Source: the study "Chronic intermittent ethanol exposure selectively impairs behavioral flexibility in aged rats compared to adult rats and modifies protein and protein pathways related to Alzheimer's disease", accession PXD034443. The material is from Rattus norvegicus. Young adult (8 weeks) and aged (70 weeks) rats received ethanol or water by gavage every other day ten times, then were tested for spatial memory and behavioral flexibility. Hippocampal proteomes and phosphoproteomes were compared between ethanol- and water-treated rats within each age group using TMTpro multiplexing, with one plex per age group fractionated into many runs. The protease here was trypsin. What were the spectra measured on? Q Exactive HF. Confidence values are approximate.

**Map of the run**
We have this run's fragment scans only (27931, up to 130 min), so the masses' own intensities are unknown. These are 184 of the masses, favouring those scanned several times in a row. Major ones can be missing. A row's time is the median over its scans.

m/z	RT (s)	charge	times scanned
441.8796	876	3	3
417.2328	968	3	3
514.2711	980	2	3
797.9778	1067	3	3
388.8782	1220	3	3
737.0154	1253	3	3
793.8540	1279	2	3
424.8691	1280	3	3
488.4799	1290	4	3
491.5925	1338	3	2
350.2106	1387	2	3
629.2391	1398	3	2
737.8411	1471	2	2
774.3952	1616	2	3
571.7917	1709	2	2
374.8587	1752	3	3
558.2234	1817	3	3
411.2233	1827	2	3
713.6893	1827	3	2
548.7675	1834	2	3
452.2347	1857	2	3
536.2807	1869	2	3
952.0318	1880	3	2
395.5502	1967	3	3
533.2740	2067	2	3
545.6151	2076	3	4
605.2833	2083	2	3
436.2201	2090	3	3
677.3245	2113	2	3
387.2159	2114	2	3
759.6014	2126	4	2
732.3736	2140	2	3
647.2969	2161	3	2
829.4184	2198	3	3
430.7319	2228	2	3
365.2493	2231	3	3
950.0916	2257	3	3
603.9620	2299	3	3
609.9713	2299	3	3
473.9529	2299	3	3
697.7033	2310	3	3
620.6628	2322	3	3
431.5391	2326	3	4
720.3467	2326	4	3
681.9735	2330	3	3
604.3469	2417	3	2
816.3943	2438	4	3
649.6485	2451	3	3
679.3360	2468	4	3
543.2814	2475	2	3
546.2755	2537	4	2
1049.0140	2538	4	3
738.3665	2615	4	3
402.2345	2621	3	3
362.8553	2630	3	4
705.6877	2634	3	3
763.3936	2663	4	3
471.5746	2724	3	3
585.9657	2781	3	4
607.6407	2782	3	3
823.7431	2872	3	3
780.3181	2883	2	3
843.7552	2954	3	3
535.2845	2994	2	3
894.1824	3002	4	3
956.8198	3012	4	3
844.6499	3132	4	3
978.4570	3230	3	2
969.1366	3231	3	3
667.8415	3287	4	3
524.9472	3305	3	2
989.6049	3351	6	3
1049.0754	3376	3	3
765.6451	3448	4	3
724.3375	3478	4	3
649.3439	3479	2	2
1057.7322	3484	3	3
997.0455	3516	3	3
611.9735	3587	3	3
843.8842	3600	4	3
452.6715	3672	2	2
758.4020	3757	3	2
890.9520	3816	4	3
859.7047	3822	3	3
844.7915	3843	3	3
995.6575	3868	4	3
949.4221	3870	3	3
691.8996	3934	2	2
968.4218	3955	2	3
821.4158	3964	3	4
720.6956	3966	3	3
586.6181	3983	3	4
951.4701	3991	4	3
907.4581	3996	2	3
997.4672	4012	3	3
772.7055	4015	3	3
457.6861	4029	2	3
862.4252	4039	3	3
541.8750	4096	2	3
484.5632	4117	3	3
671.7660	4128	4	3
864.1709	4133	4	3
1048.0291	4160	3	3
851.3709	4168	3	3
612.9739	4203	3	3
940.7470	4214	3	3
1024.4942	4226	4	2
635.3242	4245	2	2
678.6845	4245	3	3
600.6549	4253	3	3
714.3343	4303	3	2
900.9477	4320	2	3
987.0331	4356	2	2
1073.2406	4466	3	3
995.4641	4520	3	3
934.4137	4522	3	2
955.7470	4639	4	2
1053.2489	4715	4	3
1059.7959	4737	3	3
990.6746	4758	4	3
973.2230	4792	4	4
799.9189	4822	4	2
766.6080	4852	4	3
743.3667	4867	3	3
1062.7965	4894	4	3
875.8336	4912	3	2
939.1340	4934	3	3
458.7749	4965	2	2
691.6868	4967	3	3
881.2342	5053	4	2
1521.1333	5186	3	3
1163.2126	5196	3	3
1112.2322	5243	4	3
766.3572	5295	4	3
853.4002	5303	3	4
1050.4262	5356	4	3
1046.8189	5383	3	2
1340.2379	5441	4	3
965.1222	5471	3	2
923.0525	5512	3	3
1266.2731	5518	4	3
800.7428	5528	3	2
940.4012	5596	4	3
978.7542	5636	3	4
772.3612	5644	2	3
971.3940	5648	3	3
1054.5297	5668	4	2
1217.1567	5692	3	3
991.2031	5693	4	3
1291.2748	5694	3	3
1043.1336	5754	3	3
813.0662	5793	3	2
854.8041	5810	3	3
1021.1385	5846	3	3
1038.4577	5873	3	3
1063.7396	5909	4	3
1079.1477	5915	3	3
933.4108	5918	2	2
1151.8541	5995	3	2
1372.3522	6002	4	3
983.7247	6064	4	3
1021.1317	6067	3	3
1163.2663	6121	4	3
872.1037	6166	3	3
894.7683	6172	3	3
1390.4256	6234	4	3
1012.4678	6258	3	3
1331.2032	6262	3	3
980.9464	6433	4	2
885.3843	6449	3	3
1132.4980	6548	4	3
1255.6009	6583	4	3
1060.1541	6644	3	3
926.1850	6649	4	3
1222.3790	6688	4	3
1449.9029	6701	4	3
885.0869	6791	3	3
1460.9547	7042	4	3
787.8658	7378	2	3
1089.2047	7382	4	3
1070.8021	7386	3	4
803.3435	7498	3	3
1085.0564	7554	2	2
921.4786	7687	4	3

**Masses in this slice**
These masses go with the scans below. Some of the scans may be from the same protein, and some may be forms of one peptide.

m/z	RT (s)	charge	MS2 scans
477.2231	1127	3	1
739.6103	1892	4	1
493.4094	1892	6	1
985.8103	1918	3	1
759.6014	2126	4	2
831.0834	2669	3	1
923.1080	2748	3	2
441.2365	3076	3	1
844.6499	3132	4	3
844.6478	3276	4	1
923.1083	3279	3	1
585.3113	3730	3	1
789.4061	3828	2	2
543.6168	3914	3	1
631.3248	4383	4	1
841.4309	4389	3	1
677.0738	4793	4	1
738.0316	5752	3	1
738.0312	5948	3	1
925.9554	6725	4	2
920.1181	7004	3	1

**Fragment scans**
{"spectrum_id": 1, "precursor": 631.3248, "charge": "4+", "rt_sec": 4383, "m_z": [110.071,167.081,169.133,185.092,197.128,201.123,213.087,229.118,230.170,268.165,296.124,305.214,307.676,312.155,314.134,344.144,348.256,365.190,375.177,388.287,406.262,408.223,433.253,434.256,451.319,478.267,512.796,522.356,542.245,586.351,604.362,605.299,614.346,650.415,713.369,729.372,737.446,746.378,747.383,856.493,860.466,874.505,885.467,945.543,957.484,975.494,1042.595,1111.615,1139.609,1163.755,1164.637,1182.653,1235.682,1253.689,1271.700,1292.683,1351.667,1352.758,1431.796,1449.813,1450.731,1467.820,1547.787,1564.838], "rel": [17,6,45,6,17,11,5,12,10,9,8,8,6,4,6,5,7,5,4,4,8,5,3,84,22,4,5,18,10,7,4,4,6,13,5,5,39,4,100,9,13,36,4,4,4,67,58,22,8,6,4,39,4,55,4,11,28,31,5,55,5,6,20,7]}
Plausible peptides: {"[TMTpro]-EPTDLDPVAAS[Phospho]PAHSQAK[TMTpro]": "99%"}
Annotation: imm. H at 110.071 | PV-CO internal at 169.133 | DP-CO internal at 185.092 | PV internal at 197.128 | DL-CO internal at 201.123 | DP internal at 213.087 | DL internal at 229.118 | PVA internal at 268.165 | PTD-H2O internal at 296.124 | intact tag at 305.214 | DPV internal at 312.155 | PTD internal at 314.134 | DLD internal at 344.144 | a_1 at 406.262 | b_1 at 434.256 | y_1 at 451.319 | y_7-H2O²⁺ at 512.796 | y_2 at 522.356 | PTDLD internal at 542.245 | a_3 at 604.362 | y_8²⁺ at 605.299 | b_3-H2O at 614.346 | y_3 at 650.415 | b_4-H2O at 729.372 | y_4 at 737.446 | b_4 at 747.383 | y_5-H2O at 856.493 | b_5 at 860.466 | y_5 at 874.505 | y_6 at 945.543 | b_6-H2O at 957.484 | b_6 at 975.494 | y_7 at 1042.595 | y_8-H3PO4 at 1111.615 | y_9-H3PO4 at 1182.653 | y_10-H3PO4 at 1253.689 | y_10 at 1351.667 | y_11-H3PO4 at 1352.758 | y_12-H3PO4 at 1449.813 | y_11 at 1450.731 | y_12 at 1547.787 | y_13-H3PO4 at 1564.838

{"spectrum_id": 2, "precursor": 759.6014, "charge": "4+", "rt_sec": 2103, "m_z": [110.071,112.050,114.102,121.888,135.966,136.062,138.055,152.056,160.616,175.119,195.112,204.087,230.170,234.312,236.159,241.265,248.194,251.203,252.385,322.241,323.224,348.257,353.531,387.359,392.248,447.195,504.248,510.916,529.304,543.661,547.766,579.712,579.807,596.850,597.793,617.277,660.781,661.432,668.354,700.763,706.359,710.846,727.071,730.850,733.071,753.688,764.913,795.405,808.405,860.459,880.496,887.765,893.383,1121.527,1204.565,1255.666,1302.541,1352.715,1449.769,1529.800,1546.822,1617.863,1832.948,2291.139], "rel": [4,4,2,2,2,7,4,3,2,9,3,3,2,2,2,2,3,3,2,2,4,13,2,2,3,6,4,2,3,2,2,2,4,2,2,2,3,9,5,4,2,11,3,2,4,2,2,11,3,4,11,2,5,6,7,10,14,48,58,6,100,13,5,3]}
Plausible peptides: {"[TMTpro]-SHS[Phospho]GAS[Phospho]PDNTAPPPPPPRPQPSHSR": "95%"}
Annotation: imm. H at 110.071 | y_1 at 175.119 | PP internal at 195.112 | b_1 at 392.248 | b_6-H3PO4²⁺ at 447.195 | b_2 at 529.304 | y_10²⁺ at 579.807 | b_10-H3PO4²⁺ at 660.781 | y_12-NH3²⁺ at 668.354 | b_10-H2O²⁺ at 700.763 | y_14-H2O²⁺ at 764.913 | y_7 at 808.405 | b_6-H3PO4 at 893.383 | y_11 at 1255.666 | y_12 at 1352.715 | y_13 at 1449.769 | y_14-NH3 at 1529.800 | y_14 at 1546.822 | y_15 at 1617.863 | y_17 at 1832.948

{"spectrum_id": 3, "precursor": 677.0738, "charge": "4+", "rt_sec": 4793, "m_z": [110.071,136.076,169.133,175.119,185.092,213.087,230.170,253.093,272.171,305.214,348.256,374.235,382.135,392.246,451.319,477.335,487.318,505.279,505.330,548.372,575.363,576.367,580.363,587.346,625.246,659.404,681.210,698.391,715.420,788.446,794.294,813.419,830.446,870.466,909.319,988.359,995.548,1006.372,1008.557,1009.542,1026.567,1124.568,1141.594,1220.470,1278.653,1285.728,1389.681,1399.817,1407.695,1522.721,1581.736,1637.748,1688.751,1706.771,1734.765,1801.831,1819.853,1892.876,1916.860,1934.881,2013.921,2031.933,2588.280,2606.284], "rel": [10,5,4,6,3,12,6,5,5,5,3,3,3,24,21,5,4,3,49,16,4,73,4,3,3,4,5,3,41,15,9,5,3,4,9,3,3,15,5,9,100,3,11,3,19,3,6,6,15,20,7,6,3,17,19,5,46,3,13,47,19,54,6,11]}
Plausible peptides: {"[TMTpro]-SLAPDLS[Phospho]DDEHDPVDSISRPR": "99%"}
Annotation: imm. H at 110.071 | y_1 at 175.119 | PD-CO internal at 185.092 | PD internal at 213.087 | HD internal at 253.093 | y_2 at 272.171 | intact tag at 305.214 | DEH internal at 382.135 | b_1 at 392.246 | a_2 at 477.335 | b_2-H2O at 487.318 | y_9-NH3²⁺ at 505.279 | b_2 at 505.330 | a_3 at 548.372 | b_3 at 576.367 | y_6-NH3 at 698.391 | y_6 at 715.420 | b_5 at 788.446 | y_7-NH3 at 813.419 | y_7 at 830.446 | y_9-H2O at 1008.557 | y_9-NH3 at 1009.542 | y_9 at 1026.567 | y_10-NH3 at 1124.568 | y_10 at 1141.594 | y_11 at 1278.653 | y_12-H2O at 1389.681 | y_12 at 1407.695 | y_13 at 1522.721 | b_12-H3PO4 at 1581.736 | y_14 at 1637.748 | y_15-H3PO4 at 1706.771 | y_16-H3PO4 at 1819.853 | b_15-H3PO4 at 1892.876 | y_17-H3PO4 at 1934.881 | y_18-H3PO4 at 2031.933

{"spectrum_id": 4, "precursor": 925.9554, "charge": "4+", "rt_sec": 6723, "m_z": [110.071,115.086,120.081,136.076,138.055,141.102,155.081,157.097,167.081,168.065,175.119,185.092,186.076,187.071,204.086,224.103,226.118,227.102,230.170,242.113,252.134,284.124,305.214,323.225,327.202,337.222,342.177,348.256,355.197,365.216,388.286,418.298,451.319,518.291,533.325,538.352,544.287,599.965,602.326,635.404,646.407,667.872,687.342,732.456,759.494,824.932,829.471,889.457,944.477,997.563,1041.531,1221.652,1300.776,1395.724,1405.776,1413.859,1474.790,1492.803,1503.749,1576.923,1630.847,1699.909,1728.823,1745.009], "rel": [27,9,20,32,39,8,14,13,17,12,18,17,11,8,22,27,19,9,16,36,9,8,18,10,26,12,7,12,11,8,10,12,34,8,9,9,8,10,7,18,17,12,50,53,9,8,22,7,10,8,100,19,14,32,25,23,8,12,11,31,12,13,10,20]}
Plausible peptides: {"[TMTpro]-LIDLEDS[Phospho]ADVGDQPGEVGYPGSPAEAPPSK[TMTpro] as its M+2 isotope": "30%", "[TMTpro]-LIDLEDSADVGDQPGEVGYPGS[Phospho]PAEAPPSK[TMTpro] as its M+2 isotope": "20%", "[TMTpro]-LIDLEDSADVGDQPGEVGY[Phospho]PGSPAEAPPSK[TMTpro] as its M+2 isotope": "10%", "none of these": "40%"}
Annotation under the best match: imm. Y at 136.076 | intact tag at 305.214 | b_1 at 418.298 | y_1 at 451.319 | y_2 at 538.352 | y_3 at 635.404 | b_3 at 646.407 | y_4 at 732.456 | b_4 at 759.494

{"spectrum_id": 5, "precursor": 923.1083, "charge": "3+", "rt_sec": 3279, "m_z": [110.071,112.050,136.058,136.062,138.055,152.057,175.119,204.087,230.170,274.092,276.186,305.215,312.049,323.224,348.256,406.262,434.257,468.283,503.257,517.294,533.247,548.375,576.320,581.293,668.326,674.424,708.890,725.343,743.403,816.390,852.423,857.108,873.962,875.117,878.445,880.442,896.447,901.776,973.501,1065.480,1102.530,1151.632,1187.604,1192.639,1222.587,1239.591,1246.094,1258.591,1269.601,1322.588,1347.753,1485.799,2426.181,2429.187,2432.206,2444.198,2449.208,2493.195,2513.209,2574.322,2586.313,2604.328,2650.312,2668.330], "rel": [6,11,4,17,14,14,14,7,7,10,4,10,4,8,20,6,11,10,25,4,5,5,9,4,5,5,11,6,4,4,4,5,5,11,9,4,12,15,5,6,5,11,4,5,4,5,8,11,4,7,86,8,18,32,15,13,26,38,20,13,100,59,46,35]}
Plausible peptides: {"[TMTpro]-EM[Oxidation]SGPNETSS[Phospho]PVSEK[TMTpro]PSGSR": "95%"}
Annotation: y_1 at 175.119 | intact tag at 305.215 | a_1 at 406.262 | b_1 at 434.257 | y_6²⁺ at 468.283 | y_5 at 503.257 | b_2-CH4SO at 517.294 | y_8²⁺ at 576.320 | b_2 at 581.293 | b_3 at 668.326 | y_11-H3PO4²⁺ at 708.890 | b_4 at 725.343 | prec-CH4SO³⁺ at 901.776 | b_7 at 1065.480 | b_8-CH4SO at 1102.530 | y_8 at 1151.632 | b_10-H3PO4 at 1322.588 | y_10 at 1347.753

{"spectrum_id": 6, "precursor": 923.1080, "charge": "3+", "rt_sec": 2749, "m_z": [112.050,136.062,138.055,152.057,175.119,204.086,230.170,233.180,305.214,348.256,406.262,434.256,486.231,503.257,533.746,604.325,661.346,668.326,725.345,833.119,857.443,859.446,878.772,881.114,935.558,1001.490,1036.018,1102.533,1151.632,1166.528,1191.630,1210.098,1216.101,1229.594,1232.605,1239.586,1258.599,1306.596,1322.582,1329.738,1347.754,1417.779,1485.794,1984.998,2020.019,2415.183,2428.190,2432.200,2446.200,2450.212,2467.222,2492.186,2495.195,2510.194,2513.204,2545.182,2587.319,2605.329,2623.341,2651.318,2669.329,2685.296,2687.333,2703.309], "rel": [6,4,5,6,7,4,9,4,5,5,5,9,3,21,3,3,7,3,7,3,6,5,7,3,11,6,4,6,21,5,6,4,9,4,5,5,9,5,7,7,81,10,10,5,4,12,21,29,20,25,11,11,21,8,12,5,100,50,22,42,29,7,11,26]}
Same precursor as scan 5, but 9 min earlier. Recurring here: that scan's b_1, b_3, b_4, y_1, y_5, y_8 and y_10.
Plausible peptides: {"[TMTpro]-EM[Oxidation]SGPNETSS[Phospho]PVSEK[TMTpro]PSGSR": "75%", "[TMTpro]-EM[Oxidation]SGPNETS[Phospho]SPVSEK[TMTpro]PSGSR": "10%"}
Annotation under the best match: y_1 at 175.119 | intact tag at 305.214 | a_1 at 406.262 | b_1 at 434.256 | y_5-NH3 at 486.231 | y_5 at 503.257 | b_3-CH4SO at 604.325 | b_4-CH4SO at 661.346 | b_3 at 668.326 | b_4 at 725.345 | y_6 at 935.558 | b_7-CH4SO at 1001.490 | b_8-CH4SO at 1102.533 | y_8 at 1151.632 | b_8 at 1166.528 | b_10-H3PO4 at 1322.582 | y_10-H2O at 1329.738 | y_10 at 1347.754

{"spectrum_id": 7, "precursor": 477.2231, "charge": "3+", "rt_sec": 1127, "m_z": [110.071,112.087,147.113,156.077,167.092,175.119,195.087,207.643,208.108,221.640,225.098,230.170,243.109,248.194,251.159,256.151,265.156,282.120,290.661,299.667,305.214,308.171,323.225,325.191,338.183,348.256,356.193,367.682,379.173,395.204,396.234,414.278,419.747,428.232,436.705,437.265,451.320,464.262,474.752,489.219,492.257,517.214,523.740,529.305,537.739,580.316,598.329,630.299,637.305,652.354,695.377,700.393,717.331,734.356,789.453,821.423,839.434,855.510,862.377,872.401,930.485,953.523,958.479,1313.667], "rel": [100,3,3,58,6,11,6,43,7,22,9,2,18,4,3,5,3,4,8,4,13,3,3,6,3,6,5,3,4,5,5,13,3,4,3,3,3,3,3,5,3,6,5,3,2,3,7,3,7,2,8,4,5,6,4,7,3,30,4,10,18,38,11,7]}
Plausible peptides: {"[TMTpro]-HSS[Phospho]PSGHLSH": "95%"}
Annotation: imm. H at 110.071 | y_1 at 156.077 | GH-CO internal at 167.092 | GH internal at 195.087 | b_1²⁺ at 221.640 | y_2-H2O at 225.098 | y_2 at 243.109 | b_2-H2O²⁺ at 256.151 | b_2²⁺ at 265.156 | SGH internal at 282.120 | b_3-H3PO4²⁺ at 299.667 | intact tag at 305.214 | GHL internal at 308.171 | y_3-H2O at 338.183 | y_3 at 356.193 | y_7²⁺ at 367.682 | PSGH internal at 379.173 | SGHL internal at 395.204 | a_1 at 414.278 | PSGHL internal at 492.257 | b_2 at 529.305 | b_7²⁺ at 537.739 | b_3-H3PO4 at 598.329 | y_6 at 637.305 | b_4-H3PO4 at 695.377 | y_7 at 734.356 | b_6-H3PO4 at 839.434 | b_5-H2O at 862.377

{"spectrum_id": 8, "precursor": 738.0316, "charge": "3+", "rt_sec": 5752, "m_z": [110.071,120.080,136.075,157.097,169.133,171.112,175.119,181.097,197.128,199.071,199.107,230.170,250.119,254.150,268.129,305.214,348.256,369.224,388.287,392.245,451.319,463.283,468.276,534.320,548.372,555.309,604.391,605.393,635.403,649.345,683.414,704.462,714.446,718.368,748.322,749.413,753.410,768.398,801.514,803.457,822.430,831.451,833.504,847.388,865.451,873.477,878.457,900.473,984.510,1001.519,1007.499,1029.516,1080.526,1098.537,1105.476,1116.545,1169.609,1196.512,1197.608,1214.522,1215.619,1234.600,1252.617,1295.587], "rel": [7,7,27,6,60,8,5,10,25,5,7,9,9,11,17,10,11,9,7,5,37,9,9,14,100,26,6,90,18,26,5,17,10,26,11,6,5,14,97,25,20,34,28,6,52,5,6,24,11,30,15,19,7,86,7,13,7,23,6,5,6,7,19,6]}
Plausible peptides: {"[TMTpro]-SAADS[Phospho]IS[Phospho]ESVPVGPK[TMTpro]": "55%", "[TMTpro]-SAADS[Phospho]ISES[Phospho]VPVGPK[TMTpro]": "35%", "[TMTpro]-SAADSIS[Phospho]ES[Phospho]VPVGPK[TMTpro]": "5%"}
Annotation under the best match: PVG internal at 254.150 | intact tag at 305.214 | b_1 at 392.245 | y_1 at 451.319 | b_2 at 463.283 | b_3 at 534.320 | y_2 at 548.372 | y_3 at 605.393 | b_4 at 649.345 | y_4 at 704.462 | b_5-H3PO4 at 718.368 | y_5 at 801.514 | b_6-H3PO4 at 831.451 | b_9-H3PO4 at 1214.522

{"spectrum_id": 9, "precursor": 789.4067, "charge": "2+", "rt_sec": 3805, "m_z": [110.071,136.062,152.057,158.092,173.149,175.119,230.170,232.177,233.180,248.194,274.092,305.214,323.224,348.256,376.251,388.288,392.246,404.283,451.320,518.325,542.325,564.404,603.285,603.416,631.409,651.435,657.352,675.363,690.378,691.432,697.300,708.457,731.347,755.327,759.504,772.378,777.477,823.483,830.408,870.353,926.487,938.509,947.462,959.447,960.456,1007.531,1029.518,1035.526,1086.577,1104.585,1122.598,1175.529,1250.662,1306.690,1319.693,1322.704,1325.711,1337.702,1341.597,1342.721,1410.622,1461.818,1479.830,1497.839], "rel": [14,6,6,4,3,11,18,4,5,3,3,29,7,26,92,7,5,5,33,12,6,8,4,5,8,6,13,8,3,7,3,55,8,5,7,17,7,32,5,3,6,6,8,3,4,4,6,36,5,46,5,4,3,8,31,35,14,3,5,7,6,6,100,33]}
Plausible peptides: {"[TMTpro]-APS[Phospho]DDGSLK[TMTpro]": "99%"}
Annotation: intact tag at 305.214 | a_1 at 348.256 | b_1 at 376.251 | y_1 at 451.320 | b_3-H3PO4 at 542.325 | y_2 at 564.404 | y_3 at 651.435 | b_4-H3PO4 at 657.352 | y_4-NH3 at 691.432 | y_4 at 708.457 | b_4 at 755.327 | b_5-H3PO4 at 772.378 | y_5 at 823.483 | b_5 at 870.353 | y_6 at 938.509 | y_7-H3PO4 at 1007.531 | b_8-H3PO4 at 1029.518 | y_8-H3PO4 at 1104.585

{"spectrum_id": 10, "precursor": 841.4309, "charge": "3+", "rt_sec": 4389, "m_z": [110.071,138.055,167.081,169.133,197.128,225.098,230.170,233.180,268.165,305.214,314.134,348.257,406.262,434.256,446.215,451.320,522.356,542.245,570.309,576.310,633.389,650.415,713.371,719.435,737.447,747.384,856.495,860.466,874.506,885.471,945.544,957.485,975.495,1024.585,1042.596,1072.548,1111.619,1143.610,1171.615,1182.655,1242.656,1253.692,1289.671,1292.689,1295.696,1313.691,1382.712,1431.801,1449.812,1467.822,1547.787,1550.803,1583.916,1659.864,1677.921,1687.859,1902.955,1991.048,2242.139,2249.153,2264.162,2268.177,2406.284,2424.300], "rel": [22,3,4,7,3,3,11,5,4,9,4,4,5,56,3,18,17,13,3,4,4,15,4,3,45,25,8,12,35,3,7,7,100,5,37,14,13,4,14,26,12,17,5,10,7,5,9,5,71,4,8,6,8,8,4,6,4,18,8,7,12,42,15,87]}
Same neutral mass as scan 1, at another charge and at about the same time. Recurring here: scan 1's y_1, y_2, y_3, y_4, y_5, y_6, y_7 and y_12.
Plausible peptides: {"[TMTpro]-EPTDLDPVAAS[Phospho]PAHSQAK[TMTpro]": "99%"}
Annotation: imm. H at 110.071 | PV-CO internal at 169.133 | PV internal at 197.128 | HS internal at 225.098 | PVA internal at 268.165 | intact tag at 305.214 | PTD internal at 314.134 | a_1 at 406.262 | b_1 at 434.256 | y_1 at 451.320 | y_2 at 522.356 | PTDLD internal at 542.245 | y_3-NH3 at 633.389 | y_3 at 650.415 | y_4-H2O at 719.435 | y_4 at 737.447 | b_4 at 747.384 | y_5-H2O at 856.495 | b_5 at 860.466 | y_5 at 874.506 | y_6 at 945.544 | b_6-H2O at 957.485 | b_6 at 975.495 | y_7-H2O at 1024.585 | y_7 at 1042.596 | b_7 at 1072.548 | y_8-H3PO4 at 1111.619 | b_8 at 1171.615 | y_9-H3PO4 at 1182.655 | b_9 at 1242.656 | y_10-H3PO4 at 1253.692 | b_10 at 1313.691 | b_11-H3PO4 at 1382.712 | y_12-H3PO4 at 1449.812 | y_12 at 1547.787 | b_13-H3PO4 at 1550.803 | y_14-H3PO4 at 1677.921 | b_14-H3PO4 at 1687.859 | b_16-H3PO4 at 1902.955 | y_17-H3PO4 at 1991.048

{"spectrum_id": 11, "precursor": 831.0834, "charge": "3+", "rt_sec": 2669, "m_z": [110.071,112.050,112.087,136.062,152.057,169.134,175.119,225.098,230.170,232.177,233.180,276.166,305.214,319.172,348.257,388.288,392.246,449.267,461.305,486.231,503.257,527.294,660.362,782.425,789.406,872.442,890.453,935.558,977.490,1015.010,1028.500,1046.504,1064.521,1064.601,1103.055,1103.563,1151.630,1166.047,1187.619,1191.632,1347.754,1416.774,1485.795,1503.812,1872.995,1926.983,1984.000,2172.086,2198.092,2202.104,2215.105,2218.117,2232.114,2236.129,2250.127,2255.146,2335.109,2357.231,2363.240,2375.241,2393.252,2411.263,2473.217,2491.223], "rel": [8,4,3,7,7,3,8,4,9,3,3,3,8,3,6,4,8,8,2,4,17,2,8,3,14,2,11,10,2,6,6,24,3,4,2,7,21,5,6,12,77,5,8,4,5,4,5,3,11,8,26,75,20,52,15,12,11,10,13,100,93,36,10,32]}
Compared with scan 5, the neutral mass is about 276.07 Da lighter. Shared peaks include scan 5's y_1, y_5, y_8 and y_10. Moved by the same mass: scan 5's b_3 to 392.246 (b_1 here), b_4 to 449.267 (b_2 here), b_7 to 789.406 (b_5 here).
Plausible peptides: {"[TMTpro]-SGPNETSS[Phospho]PVSEK[TMTpro]PSGSR": "98%"}
Annotation: imm. R-NH3 at 112.087 | y_1 at 175.119 | intact tag at 305.214 | y_3 at 319.172 | b_1 at 392.246 | b_2 at 449.267 | y_5-NH3 at 486.231 | y_5 at 503.257 | b_4 at 660.362 | b_5 at 789.406 | b_6-H2O at 872.442 | b_6 at 890.453 | y_6 at 935.558 | b_7 at 977.490 | b_8-H3PO4 at 1046.504 | y_7 at 1064.601 | y_8 at 1151.630 | y_10 at 1347.754 | y_11-H3PO4 at 1416.774 | y_12-H3PO4 at 1503.812 | prec at 2491.223

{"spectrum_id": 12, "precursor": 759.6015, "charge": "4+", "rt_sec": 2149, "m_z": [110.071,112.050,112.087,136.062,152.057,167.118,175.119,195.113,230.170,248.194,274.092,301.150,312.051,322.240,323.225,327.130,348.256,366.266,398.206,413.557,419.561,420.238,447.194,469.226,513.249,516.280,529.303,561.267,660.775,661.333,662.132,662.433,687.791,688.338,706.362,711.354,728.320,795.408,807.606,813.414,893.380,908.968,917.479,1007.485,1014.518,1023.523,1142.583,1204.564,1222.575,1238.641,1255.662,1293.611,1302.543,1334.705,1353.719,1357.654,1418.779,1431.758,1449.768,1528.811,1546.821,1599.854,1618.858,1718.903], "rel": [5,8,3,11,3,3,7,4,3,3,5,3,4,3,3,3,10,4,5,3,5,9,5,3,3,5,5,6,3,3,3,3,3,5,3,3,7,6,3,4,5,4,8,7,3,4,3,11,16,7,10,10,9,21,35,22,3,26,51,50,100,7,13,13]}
Same precursor as scan 2. Shared peaks include that scan's b_2, y_1, y_11, y_13 and y_14.
Plausible peptides: {"[TMTpro]-SHS[Phospho]GAS[Phospho]PDNTAPPPPPPRPQPSHSR": "50%", "[TMTpro]-S[Phospho]HSGAS[Phospho]PDNTAPPPPPPRPQPSHSR": "15%", "[TMTpro]-SHS[Phospho]GASPDNT[Phospho]APPPPPPRPQPSHSR": "10%", "[TMTpro]-SHSGAS[Phospho]PDNT[Phospho]APPPPPPRPQPSHSR": "5%", "none of these": "20%"}
Annotation under the best match: imm. H at 110.071 | imm. R-NH3 at 112.087 | PP-CO internal at 167.118 | y_1 at 175.119 | PP internal at 195.113 | PDN internal at 327.130 | b_6-H3PO4²⁺ at 447.194 | y_14³⁺ at 516.280 | b_2 at 529.303 | b_10-H3PO4²⁺ at 660.775 | y_6 at 711.354 | b_6-H3PO4 at 893.380 | y_11-NH3 at 1238.641 | y_11 at 1255.662 | y_12-H2O at 1334.705 | y_13-H2O at 1431.758 | y_13 at 1449.768 | y_14-H2O at 1528.811 | y_14 at 1546.821 | y_15-H2O at 1599.854 | y_16 at 1718.903

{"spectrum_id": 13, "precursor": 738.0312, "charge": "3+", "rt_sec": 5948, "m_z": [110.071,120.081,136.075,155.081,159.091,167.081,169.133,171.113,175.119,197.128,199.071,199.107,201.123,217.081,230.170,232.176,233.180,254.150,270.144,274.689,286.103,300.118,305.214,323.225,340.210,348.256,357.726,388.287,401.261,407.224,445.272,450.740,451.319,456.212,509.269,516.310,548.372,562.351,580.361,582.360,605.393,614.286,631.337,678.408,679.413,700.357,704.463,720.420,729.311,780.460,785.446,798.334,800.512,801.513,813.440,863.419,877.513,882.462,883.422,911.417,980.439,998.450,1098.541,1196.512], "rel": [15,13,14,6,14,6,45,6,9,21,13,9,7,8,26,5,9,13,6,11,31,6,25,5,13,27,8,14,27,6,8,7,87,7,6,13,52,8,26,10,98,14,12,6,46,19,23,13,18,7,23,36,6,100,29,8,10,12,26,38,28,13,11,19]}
Plausible peptides: {"[TMTpro]-S[Phospho]AADS[Phospho]ISESVPVGPK[TMTpro]": "99%"}
Annotation: GP internal at 155.081 | VP-CO internal at 169.133 | VP internal at 197.128 | SE-H2O internal at 199.071 | IS internal at 201.123 | SE internal at 217.081 | PVG internal at 254.150 | y_2²⁺ at 274.689 | intact tag at 305.214 | y_5²⁺ at 401.261 | b_2-H3PO4 at 445.272 | y_1 at 451.319 | b_3-H3PO4 at 516.310 | y_2 at 548.372 | y_3 at 605.393 | b_3 at 614.286 | b_4-H3PO4 at 631.337 | y_4 at 704.463 | b_4 at 729.311 | b_5-H3PO4 at 798.334 | y_5 at 801.513 | b_6-H3PO4 at 911.417 | b_7-H3PO4 at 998.450

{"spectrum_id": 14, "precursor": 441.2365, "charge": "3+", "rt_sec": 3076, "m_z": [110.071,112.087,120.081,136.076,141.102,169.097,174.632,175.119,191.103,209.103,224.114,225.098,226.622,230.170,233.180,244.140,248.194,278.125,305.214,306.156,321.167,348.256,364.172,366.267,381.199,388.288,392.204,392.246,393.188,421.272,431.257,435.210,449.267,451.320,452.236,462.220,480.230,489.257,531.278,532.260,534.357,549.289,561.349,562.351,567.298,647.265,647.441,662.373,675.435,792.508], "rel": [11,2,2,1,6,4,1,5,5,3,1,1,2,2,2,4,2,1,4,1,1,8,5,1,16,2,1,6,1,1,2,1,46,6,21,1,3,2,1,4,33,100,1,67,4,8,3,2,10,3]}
Plausible peptides: {"[TMTpro]-SGLLPAHS[Phospho]R": "99%"}
Annotation: imm. H at 110.071 | imm. R-NH3 at 112.087 | PA-CO internal at 141.102 | PA internal at 169.097 | y_1 at 175.119 | y_3-H3PO4²⁺ at 191.103 | AH internal at 209.103 | y_4-H3PO4²⁺ at 226.622 | y_2-H3PO4 at 244.140 | intact tag at 305.214 | PAH internal at 306.156 | y_3-H3PO4 at 381.199 | b_1 at 392.246 | a_2 at 421.272 | b_2-H2O at 431.257 | b_2 at 449.267 | y_4-H3PO4 at 452.236 | a_3 at 534.357 | y_5-H3PO4 at 549.289 | b_3 at 562.351 | y_5 at 647.265 | a_4 at 647.441 | y_6-H3PO4 at 662.373 | b_4 at 675.435

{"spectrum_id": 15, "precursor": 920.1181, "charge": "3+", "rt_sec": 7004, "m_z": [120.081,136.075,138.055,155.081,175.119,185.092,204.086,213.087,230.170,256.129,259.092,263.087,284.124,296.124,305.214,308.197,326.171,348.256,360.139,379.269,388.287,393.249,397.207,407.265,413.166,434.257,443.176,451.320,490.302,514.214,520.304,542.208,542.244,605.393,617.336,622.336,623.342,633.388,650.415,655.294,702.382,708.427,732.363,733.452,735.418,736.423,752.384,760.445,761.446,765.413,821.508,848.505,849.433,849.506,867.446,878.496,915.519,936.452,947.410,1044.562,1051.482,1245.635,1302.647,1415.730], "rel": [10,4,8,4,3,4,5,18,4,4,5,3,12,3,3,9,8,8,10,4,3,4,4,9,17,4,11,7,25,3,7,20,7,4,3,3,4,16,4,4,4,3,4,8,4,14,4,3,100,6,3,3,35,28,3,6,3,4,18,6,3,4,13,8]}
Plausible peptides: {"[TMTpro]-GTGLQPGEEELPDIAPPLVT[Phospho]PDE": "99%"}
Annotation: PG internal at 155.081 | PD-CO internal at 185.092 | PD internal at 213.087 | EE internal at 259.092 | y_2 at 263.087 | PGE internal at 284.124 | intact tag at 305.214 | PPL internal at 308.197 | LPD internal at 326.171 | y_3 at 360.139 | PDIA internal at 397.207 | PPLV internal at 407.265 | PGEE internal at 413.166 | y_4-H3PO4 at 443.176 | b_3 at 520.304 | PGEEE internal at 542.208 | y_5-H3PO4 at 542.244 | a_4 at 605.393 | b_4 at 633.388 | PGEEEL internal at 655.294 | a_5 at 733.452 | y_7-H3PO4 at 752.384 | b_5 at 761.446 | y_8-H3PO4 at 849.433 | b_7 at 915.519 | y_8 at 947.410 | b_8 at 1044.562 | y_12-H3PO4 at 1245.635 | b_10 at 1302.647 | b_11 at 1415.730

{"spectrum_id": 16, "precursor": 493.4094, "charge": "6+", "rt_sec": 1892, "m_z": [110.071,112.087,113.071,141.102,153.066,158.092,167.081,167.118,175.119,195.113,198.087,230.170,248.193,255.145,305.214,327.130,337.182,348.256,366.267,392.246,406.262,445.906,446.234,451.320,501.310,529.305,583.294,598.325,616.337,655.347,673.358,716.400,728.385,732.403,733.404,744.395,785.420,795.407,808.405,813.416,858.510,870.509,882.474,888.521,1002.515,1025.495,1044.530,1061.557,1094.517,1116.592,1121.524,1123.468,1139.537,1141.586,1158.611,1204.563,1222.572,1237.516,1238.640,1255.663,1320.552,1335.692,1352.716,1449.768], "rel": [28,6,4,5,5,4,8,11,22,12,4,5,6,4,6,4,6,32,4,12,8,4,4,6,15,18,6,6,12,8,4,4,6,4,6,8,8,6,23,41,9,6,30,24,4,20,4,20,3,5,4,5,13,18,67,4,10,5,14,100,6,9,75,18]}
Compared with scan 2, the neutral mass is about 79.96 Da lighter. Shared peaks include that scan's b_1, b_2, y_1, y_7, y_11, y_12 and y_13.
Plausible peptides: {"[TMTpro]-SHSGAS[Phospho]PDNTAPPPPPPRPQPSHSR": "99%"}
Annotation: imm. H at 110.071 | imm. R-NH3 at 112.087 | y_1-NH3 at 158.092 | PP-CO internal at 167.118 | y_1 at 175.119 | PP internal at 195.113 | intact tag at 305.214 | PDN internal at 327.130 | b_4²⁺ at 337.182 | b_1 at 392.246 | a_2 at 501.310 | b_2 at 529.305 | y_5 at 583.294 | b_3-H2O at 598.325 | b_3 at 616.337 | b_4-H2O at 655.347 | b_4 at 673.358 | a_5 at 716.400 | b_5 at 744.395 | y_7 at 808.405 | b_6-H3PO4 at 813.416 | b_8-H3PO4 at 1025.495 | y_9-NH3 at 1044.530 | y_9 at 1061.557 | b_8 at 1123.468 | b_9-H3PO4 at 1139.537 | y_10-NH3 at 1141.586 | y_10 at 1158.611 | b_9 at 1237.516 | y_11-NH3 at 1238.640 | y_11 at 1255.663 | b_10-H2O at 1320.552 | y_12-NH3 at 1335.692 | y_12 at 1352.716 | y_13 at 1449.768

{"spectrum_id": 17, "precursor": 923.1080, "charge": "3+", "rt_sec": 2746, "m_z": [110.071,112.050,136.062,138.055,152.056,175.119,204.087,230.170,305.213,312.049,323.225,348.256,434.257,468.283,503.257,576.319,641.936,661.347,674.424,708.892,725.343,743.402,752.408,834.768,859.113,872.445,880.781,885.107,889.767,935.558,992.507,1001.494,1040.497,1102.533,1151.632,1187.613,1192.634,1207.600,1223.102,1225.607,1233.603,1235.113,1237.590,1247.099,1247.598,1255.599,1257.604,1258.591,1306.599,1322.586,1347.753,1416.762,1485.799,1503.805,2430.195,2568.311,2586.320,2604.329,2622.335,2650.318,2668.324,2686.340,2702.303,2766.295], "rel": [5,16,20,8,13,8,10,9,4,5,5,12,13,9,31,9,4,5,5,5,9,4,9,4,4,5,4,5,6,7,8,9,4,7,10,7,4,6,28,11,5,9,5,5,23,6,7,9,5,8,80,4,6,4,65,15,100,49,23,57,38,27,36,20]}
The same precursor as scan 5, but 9 min earlier. Recurring here: scan 5's b_1, b_4, y_1, y_5, y_6²⁺, y_8, y_8²⁺ and y_10.
Plausible peptides: {"[TMTpro]-EM[Oxidation]SGPNETSS[Phospho]PVSEK[TMTpro]PSGSR": "98%"}
Annotation: y_1 at 175.119 | intact tag at 305.213 | b_1 at 434.257 | y_6²⁺ at 468.283 | y_5 at 503.257 | y_8²⁺ at 576.319 | b_4-CH4SO at 661.347 | y_11-H3PO4²⁺ at 708.892 | b_4 at 725.343 | y_12-H3PO4²⁺ at 752.408 | b_6-CH4SO at 872.445 | y_6 at 935.558 | b_8-CH4SO at 1102.533 | y_8 at 1151.632 | b_10-H3PO4 at 1322.586 | y_10 at 1347.753 | y_11-H3PO4 at 1416.762 | y_12-H3PO4 at 1503.805

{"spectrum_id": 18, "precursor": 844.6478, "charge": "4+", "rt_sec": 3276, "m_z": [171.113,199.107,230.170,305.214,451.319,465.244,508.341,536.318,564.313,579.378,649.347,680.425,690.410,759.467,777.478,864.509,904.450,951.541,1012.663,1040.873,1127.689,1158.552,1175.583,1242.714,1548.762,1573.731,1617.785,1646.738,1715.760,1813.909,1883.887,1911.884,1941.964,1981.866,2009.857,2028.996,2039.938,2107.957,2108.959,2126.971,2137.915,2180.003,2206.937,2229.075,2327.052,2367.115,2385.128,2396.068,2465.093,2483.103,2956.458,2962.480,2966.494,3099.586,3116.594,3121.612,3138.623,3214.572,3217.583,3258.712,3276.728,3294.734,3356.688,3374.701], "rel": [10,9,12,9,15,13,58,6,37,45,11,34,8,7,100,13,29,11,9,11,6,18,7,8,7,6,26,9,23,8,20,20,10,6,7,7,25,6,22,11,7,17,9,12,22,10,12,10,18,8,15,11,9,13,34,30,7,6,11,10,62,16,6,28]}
Plausible peptides: {"[TMTpro]-C[Carbamidomethyl]VPQDGQS[Phospho]PHRS[Phospho]PVQSAESSPTAGK[TMTpro]": "98%"}
Annotation: PT-CO internal at 171.113 | PT internal at 199.107 | intact tag at 305.214 | y_1 at 451.319 | b_1 at 465.244 | y_2 at 508.341 | a_2 at 536.318 | b_2 at 564.313 | y_3 at 579.378 | y_4 at 680.425 | y_5-H2O at 759.467 | y_5 at 777.478 | y_6 at 864.509 | b_5 at 904.450 | y_7 at 951.541 | b_8-H3PO4 at 1158.552 | b_11-H3PO4 at 1548.762 | b_11 at 1646.738 | b_12-H3PO4 at 1715.760 | b_14-H3PO4 at 1911.884 | a_14 at 1981.866 | b_14 at 2009.857 | b_15-H3PO4 at 2039.938 | b_16-H3PO4 at 2126.971 | b_15 at 2137.915 | b_16-H2O at 2206.937 | b_18-H3PO4 at 2327.052

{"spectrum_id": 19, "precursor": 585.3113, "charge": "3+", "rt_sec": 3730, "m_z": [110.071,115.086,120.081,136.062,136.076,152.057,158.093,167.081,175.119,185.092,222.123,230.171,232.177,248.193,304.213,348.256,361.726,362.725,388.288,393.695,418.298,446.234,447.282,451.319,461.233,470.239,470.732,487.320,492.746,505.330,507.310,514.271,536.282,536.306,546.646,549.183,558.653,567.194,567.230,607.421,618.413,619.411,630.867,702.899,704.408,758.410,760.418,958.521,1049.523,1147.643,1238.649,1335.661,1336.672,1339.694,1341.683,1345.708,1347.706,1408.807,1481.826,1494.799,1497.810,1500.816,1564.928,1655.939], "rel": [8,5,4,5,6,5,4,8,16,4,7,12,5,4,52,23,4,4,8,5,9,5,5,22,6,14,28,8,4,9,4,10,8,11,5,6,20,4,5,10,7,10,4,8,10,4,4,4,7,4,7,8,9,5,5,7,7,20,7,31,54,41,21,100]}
Plausible peptides: {"[TMTpro]-ISIC[Carbamidomethyl]SS[Phospho]DK[TMTpro]R": "50%", "[TMTpro]-ISIC[Carbamidomethyl]S[Phospho]SDK[TMTpro]R": "45%"}
Annotation under the best match: y_1-NH3 at 158.093 | y_1 at 175.119 | y_2²⁺ at 304.213 | y_3²⁺ at 361.726 | b_1 at 418.298 | b_2-H2O at 487.320 | b_2 at 505.330 | y_2 at 607.421 | b_3 at 618.413 | b_7-H3PO4 at 1049.523 | y_8-H3PO4 at 1238.649 | b_8-H3PO4 at 1481.826

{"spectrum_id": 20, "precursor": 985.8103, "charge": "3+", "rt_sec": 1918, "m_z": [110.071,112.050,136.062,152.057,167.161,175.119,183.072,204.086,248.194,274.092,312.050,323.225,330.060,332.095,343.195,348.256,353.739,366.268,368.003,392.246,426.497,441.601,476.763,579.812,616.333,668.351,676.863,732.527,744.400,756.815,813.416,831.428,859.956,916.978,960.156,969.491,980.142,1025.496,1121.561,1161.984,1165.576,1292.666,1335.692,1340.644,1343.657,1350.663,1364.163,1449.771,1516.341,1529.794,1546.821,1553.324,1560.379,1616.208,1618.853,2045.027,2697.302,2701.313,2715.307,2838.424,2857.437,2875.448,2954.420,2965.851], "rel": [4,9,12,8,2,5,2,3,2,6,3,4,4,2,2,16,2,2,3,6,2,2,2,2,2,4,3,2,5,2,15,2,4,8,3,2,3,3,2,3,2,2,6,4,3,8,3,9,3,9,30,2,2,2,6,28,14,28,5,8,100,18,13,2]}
The same neutral mass as scan 16, at another charge and at about the same time. The peaks in common include that scan's b_1, b_3, b_5, y_1 and y_13.
Plausible peptides: {"[TMTpro]-SHSGAS[Phospho]PDNTAPPPPPPRPQPSHSR": "90%"}
Annotation: imm. H at 110.071 | y_1 at 175.119 | b_1 at 392.246 | y_10²⁺ at 579.812 | b_3 at 616.333 | y_12-NH3²⁺ at 668.351 | y_12²⁺ at 676.863 | b_5 at 744.400 | b_6-H3PO4 at 813.416 | y_16²⁺ at 859.956 | y_17²⁺ at 916.978 | prec-NH3³⁺ at 980.142 | b_8-H3PO4 at 1025.496 | y_22-H3PO4²⁺ at 1121.561 | y_12-NH3 at 1335.692 | y_13 at 1449.771 | y_14-NH3 at 1529.794 | y_14 at 1546.821 | y_19 at 2045.027

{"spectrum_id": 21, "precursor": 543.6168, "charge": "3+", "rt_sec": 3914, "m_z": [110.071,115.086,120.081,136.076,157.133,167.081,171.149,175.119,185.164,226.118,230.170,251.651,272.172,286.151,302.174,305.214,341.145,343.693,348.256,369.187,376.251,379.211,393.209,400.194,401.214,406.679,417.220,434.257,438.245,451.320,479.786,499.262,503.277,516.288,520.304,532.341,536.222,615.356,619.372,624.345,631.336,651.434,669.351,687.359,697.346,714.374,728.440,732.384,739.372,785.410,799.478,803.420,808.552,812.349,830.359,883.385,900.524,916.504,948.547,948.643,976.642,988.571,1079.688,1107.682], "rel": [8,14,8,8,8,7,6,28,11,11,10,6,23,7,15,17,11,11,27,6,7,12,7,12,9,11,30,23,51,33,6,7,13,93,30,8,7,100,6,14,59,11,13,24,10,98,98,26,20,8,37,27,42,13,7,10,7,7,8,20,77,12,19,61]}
Plausible peptides: {"[TMTpro]-ES[Phospho]QTALVVNQR": "99%"}
Annotation: y_1 at 175.119 | y_2-NH3 at 286.151 | intact tag at 305.214 | y_3-NH3 at 400.194 | y_3 at 417.220 | b_1 at 434.257 | y_4-NH3 at 499.262 | b_2-H3PO4 at 503.277 | y_4 at 516.288 | y_5 at 615.356 | b_3-H3PO4 at 631.336 | y_6 at 728.440 | b_4-H3PO4 at 732.384 | y_7 at 799.478 | b_5-H3PO4 at 803.420 | b_4-H2O at 812.349 | b_4 at 830.359 | b_5-H2O at 883.385 | y_8 at 900.524 | b_6-H3PO4 at 916.504

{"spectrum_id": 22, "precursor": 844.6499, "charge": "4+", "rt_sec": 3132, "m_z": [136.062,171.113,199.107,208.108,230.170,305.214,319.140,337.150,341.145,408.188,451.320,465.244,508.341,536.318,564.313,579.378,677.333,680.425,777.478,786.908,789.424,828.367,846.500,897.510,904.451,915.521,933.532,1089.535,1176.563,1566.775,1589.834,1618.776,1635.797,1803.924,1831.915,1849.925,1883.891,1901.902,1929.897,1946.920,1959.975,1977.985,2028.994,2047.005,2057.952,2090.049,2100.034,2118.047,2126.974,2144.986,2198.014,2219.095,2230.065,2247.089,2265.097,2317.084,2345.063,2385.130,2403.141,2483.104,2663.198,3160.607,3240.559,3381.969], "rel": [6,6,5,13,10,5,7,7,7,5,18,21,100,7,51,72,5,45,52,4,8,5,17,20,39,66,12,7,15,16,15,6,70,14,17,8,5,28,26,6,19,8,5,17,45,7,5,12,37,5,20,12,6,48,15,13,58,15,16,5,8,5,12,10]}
Same precursor as scan 18, but 2 min earlier. A modification may sit on another residue here, which would move the fragments between the two sites. The peaks in common include scan 18's b_1, b_2, b_5, y_1, y_2, y_3, y_4 and y_5.
Plausible peptides: {"[TMTpro]-C[Carbamidomethyl]VPQDGQSPHRS[Phospho]PVQSAESS[Phospho]PTAGK[TMTpro]": "80%", "[TMTpro]-C[Carbamidomethyl]VPQDGQSPHRSPVQS[Phospho]AESS[Phospho]PTAGK[TMTpro]": "15%"}
Annotation under the best match: PT-CO internal at 171.113 | PT internal at 199.107 | intact tag at 305.214 | PQD internal at 341.145 | y_1 at 451.320 | b_1 at 465.244 | y_2 at 508.341 | a_2 at 536.318 | b_2 at 564.313 | y_3 at 579.378 | y_4 at 680.425 | y_5 at 777.478 | b_4 at 789.424 | y_6-H3PO4 at 846.500 | b_5 at 904.451 | y_7-H3PO4 at 933.532 | b_7 at 1089.535 | b_8 at 1176.563 | b_11 at 1566.775 | b_12-H3PO4 at 1635.797 | b_14-H3PO4 at 1831.915 | a_14 at 1901.902 | b_14 at 1929.897 | b_15-H3PO4 at 1959.975 | b_16-H3PO4 at 2047.005 | b_15 at 2057.952 | b_17-H3PO4 at 2118.047 | b_16-H2O at 2126.974 | b_16 at 2144.986 | b_17-H2O at 2198.014 | b_18-H3PO4 at 2247.089 | a_18 at 2317.084 | b_18 at 2345.063

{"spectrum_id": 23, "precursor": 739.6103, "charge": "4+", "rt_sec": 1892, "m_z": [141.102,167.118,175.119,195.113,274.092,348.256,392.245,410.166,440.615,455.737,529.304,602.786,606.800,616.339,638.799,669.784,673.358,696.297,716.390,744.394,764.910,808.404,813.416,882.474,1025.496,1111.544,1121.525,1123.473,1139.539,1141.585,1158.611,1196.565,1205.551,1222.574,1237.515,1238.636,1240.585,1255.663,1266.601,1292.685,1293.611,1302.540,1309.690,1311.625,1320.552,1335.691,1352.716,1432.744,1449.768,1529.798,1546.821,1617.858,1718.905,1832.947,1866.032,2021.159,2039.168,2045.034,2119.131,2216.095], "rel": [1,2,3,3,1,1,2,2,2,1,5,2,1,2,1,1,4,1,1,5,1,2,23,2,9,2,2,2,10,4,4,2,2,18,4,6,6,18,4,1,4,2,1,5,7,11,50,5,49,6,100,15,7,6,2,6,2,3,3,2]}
The same neutral mass as scan 16, at another charge and at about the same time. Shared peaks include that scan's b_8, b_9, y_1, y_7, y_10, y_11, y_12 and y_13.
Plausible peptides: {"[TMTpro]-SHSGAS[Phospho]PDNTAPPPPPPRPQPSHSR": "99%"}
Annotation: PP-CO internal at 167.118 | y_1 at 175.119 | PP internal at 195.113 | b_1 at 392.245 | b_7-H3PO4²⁺ at 455.737 | b_2 at 529.304 | b_3 at 616.339 | b_10²⁺ at 669.784 | b_4 at 673.358 | b_11-H2O²⁺ at 696.297 | b_5 at 744.394 | y_14-H2O²⁺ at 764.910 | y_7 at 808.404 | b_6-H3PO4 at 813.416 | b_8-H3PO4 at 1025.496 | b_8 at 1123.473 | b_9-H3PO4 at 1139.539 | y_10-NH3 at 1141.585 | y_10 at 1158.611 | y_23-NH3²⁺ at 1205.551 | b_9 at 1237.515 | y_11-NH3 at 1238.636 | b_10-H3PO4 at 1240.585 | y_11 at 1255.663 | b_11-H3PO4 at 1311.625 | b_10-H2O at 1320.552 | y_12-NH3 at 1335.691 | y_12 at 1352.716 | y_13-NH3 at 1432.744 | y_13 at 1449.768 | y_14-NH3 at 1529.798 | y_14 at 1546.821 | y_15 at 1617.858 | y_16 at 1718.905 | y_17 at 1832.947 | y_19 at 2045.034

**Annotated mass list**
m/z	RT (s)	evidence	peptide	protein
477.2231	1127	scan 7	[TMTpro]-HSS[Phospho]PSGHLSH	Tex2
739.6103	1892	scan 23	[TMTpro]-SHSGAS[Phospho]PDNTAPPPPPPRPQPSHSR	Reps1
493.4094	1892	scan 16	[TMTpro]-SHSGAS[Phospho]PDNTAPPPPPPRPQPSHSR	Reps1
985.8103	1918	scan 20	[TMTpro]-SHSGAS[Phospho]PDNTAPPPPPPRPQPSHSR	Reps1
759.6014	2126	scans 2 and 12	[TMTpro]-SHS[Phospho]GAS[Phospho]PDNTAPPPPPPRPQPSHSR	Reps1
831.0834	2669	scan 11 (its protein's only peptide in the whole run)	[TMTpro]-SGPNETSS[Phospho]PVSEK[TMTpro]PSGSR	Srcin1 (rests on one peptide)
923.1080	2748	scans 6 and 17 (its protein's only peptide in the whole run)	[TMTpro]-EM[Oxidation]SGPNETSS[Phospho]PVSEK[TMTpro]PSGSR	Srcin1 (rests on one peptide)
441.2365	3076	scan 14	[TMTpro]-SGLLPAHS[Phospho]R	Tex2
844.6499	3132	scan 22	[TMTpro]-C[Carbamidomethyl]VPQDGQSPHRS[Phospho]PVQSAESS[Phospho]PTAGK[TMTpro] (site uncertain)	Tex2
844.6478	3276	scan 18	[TMTpro]-C[Carbamidomethyl]VPQDGQS[Phospho]PHRS[Phospho]PVQSAESSPTAGK[TMTpro]	Tex2
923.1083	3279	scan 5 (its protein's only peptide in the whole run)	[TMTpro]-EM[Oxidation]SGPNETSS[Phospho]PVSEK[TMTpro]PSGSR	Srcin1 (rests on one peptide)
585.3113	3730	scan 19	[TMTpro]-ISIC[Carbamidomethyl]SS[Phospho]DK[TMTpro]R (site uncertain)	Hdac1
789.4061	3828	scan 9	[TMTpro]-APS[Phospho]DDGSLK[TMTpro]	Myo18a
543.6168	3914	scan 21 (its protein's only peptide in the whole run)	[TMTpro]-ES[Phospho]QTALVVNQR	Tmem100 (rests on one peptide)
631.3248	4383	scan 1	[TMTpro]-EPTDLDPVAAS[Phospho]PAHSQAK[TMTpro]	Myo18a
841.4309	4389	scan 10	[TMTpro]-EPTDLDPVAAS[Phospho]PAHSQAK[TMTpro]	Myo18a
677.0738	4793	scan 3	[TMTpro]-SLAPDLS[Phospho]DDEHDPVDSISRPR	Myo18a
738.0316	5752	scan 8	[TMTpro]-SAADS[Phospho]IS[Phospho]ESVPVGPK[TMTpro] (site uncertain)	Usp5
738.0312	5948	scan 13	[TMTpro]-S[Phospho]AADS[Phospho]ISESVPVGPK[TMTpro]	Usp5
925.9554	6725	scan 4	[TMTpro]-LIDLEDS[Phospho]ADVGDQPGEVGYPGSPAEAPPSK[TMTpro] as its M+2 isotope (only a guess)	Reps1, if the peptide is right
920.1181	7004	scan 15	[TMTpro]-GTGLQPGEEELPDIAPPLVT[Phospho]PDE	Usp5

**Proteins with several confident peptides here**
- Scans 1, 3, 9 and 10: 3 peptides of Myosin XVIIIa (Myo18a, A0A8I6ATN3). These scans cover residues 330-347, 2006-2014 and 2024-2044 of its 2064 residues.
- Scans 5, 6, 11 and 17: 2 peptides of SRC kinase signaling inhibitor 1 (Srcin1, A0ABK0LBK2). These scans cover residues 1439-1458 of its 1476 residues.
- Scans 7, 14, 18 and 22: 3 peptides of Testis expressed 2 (Tex2, G3V9L1). These scans cover residues 722-740 and 780-804 of its 1122 residues.
- Scans 8, 13 and 15: 2 peptides of Ubiquitin carboxyl-terminal hydrolase (Usp5, A6ILL7). These scans cover residues 604-626 and 779-793 of its 858 residues.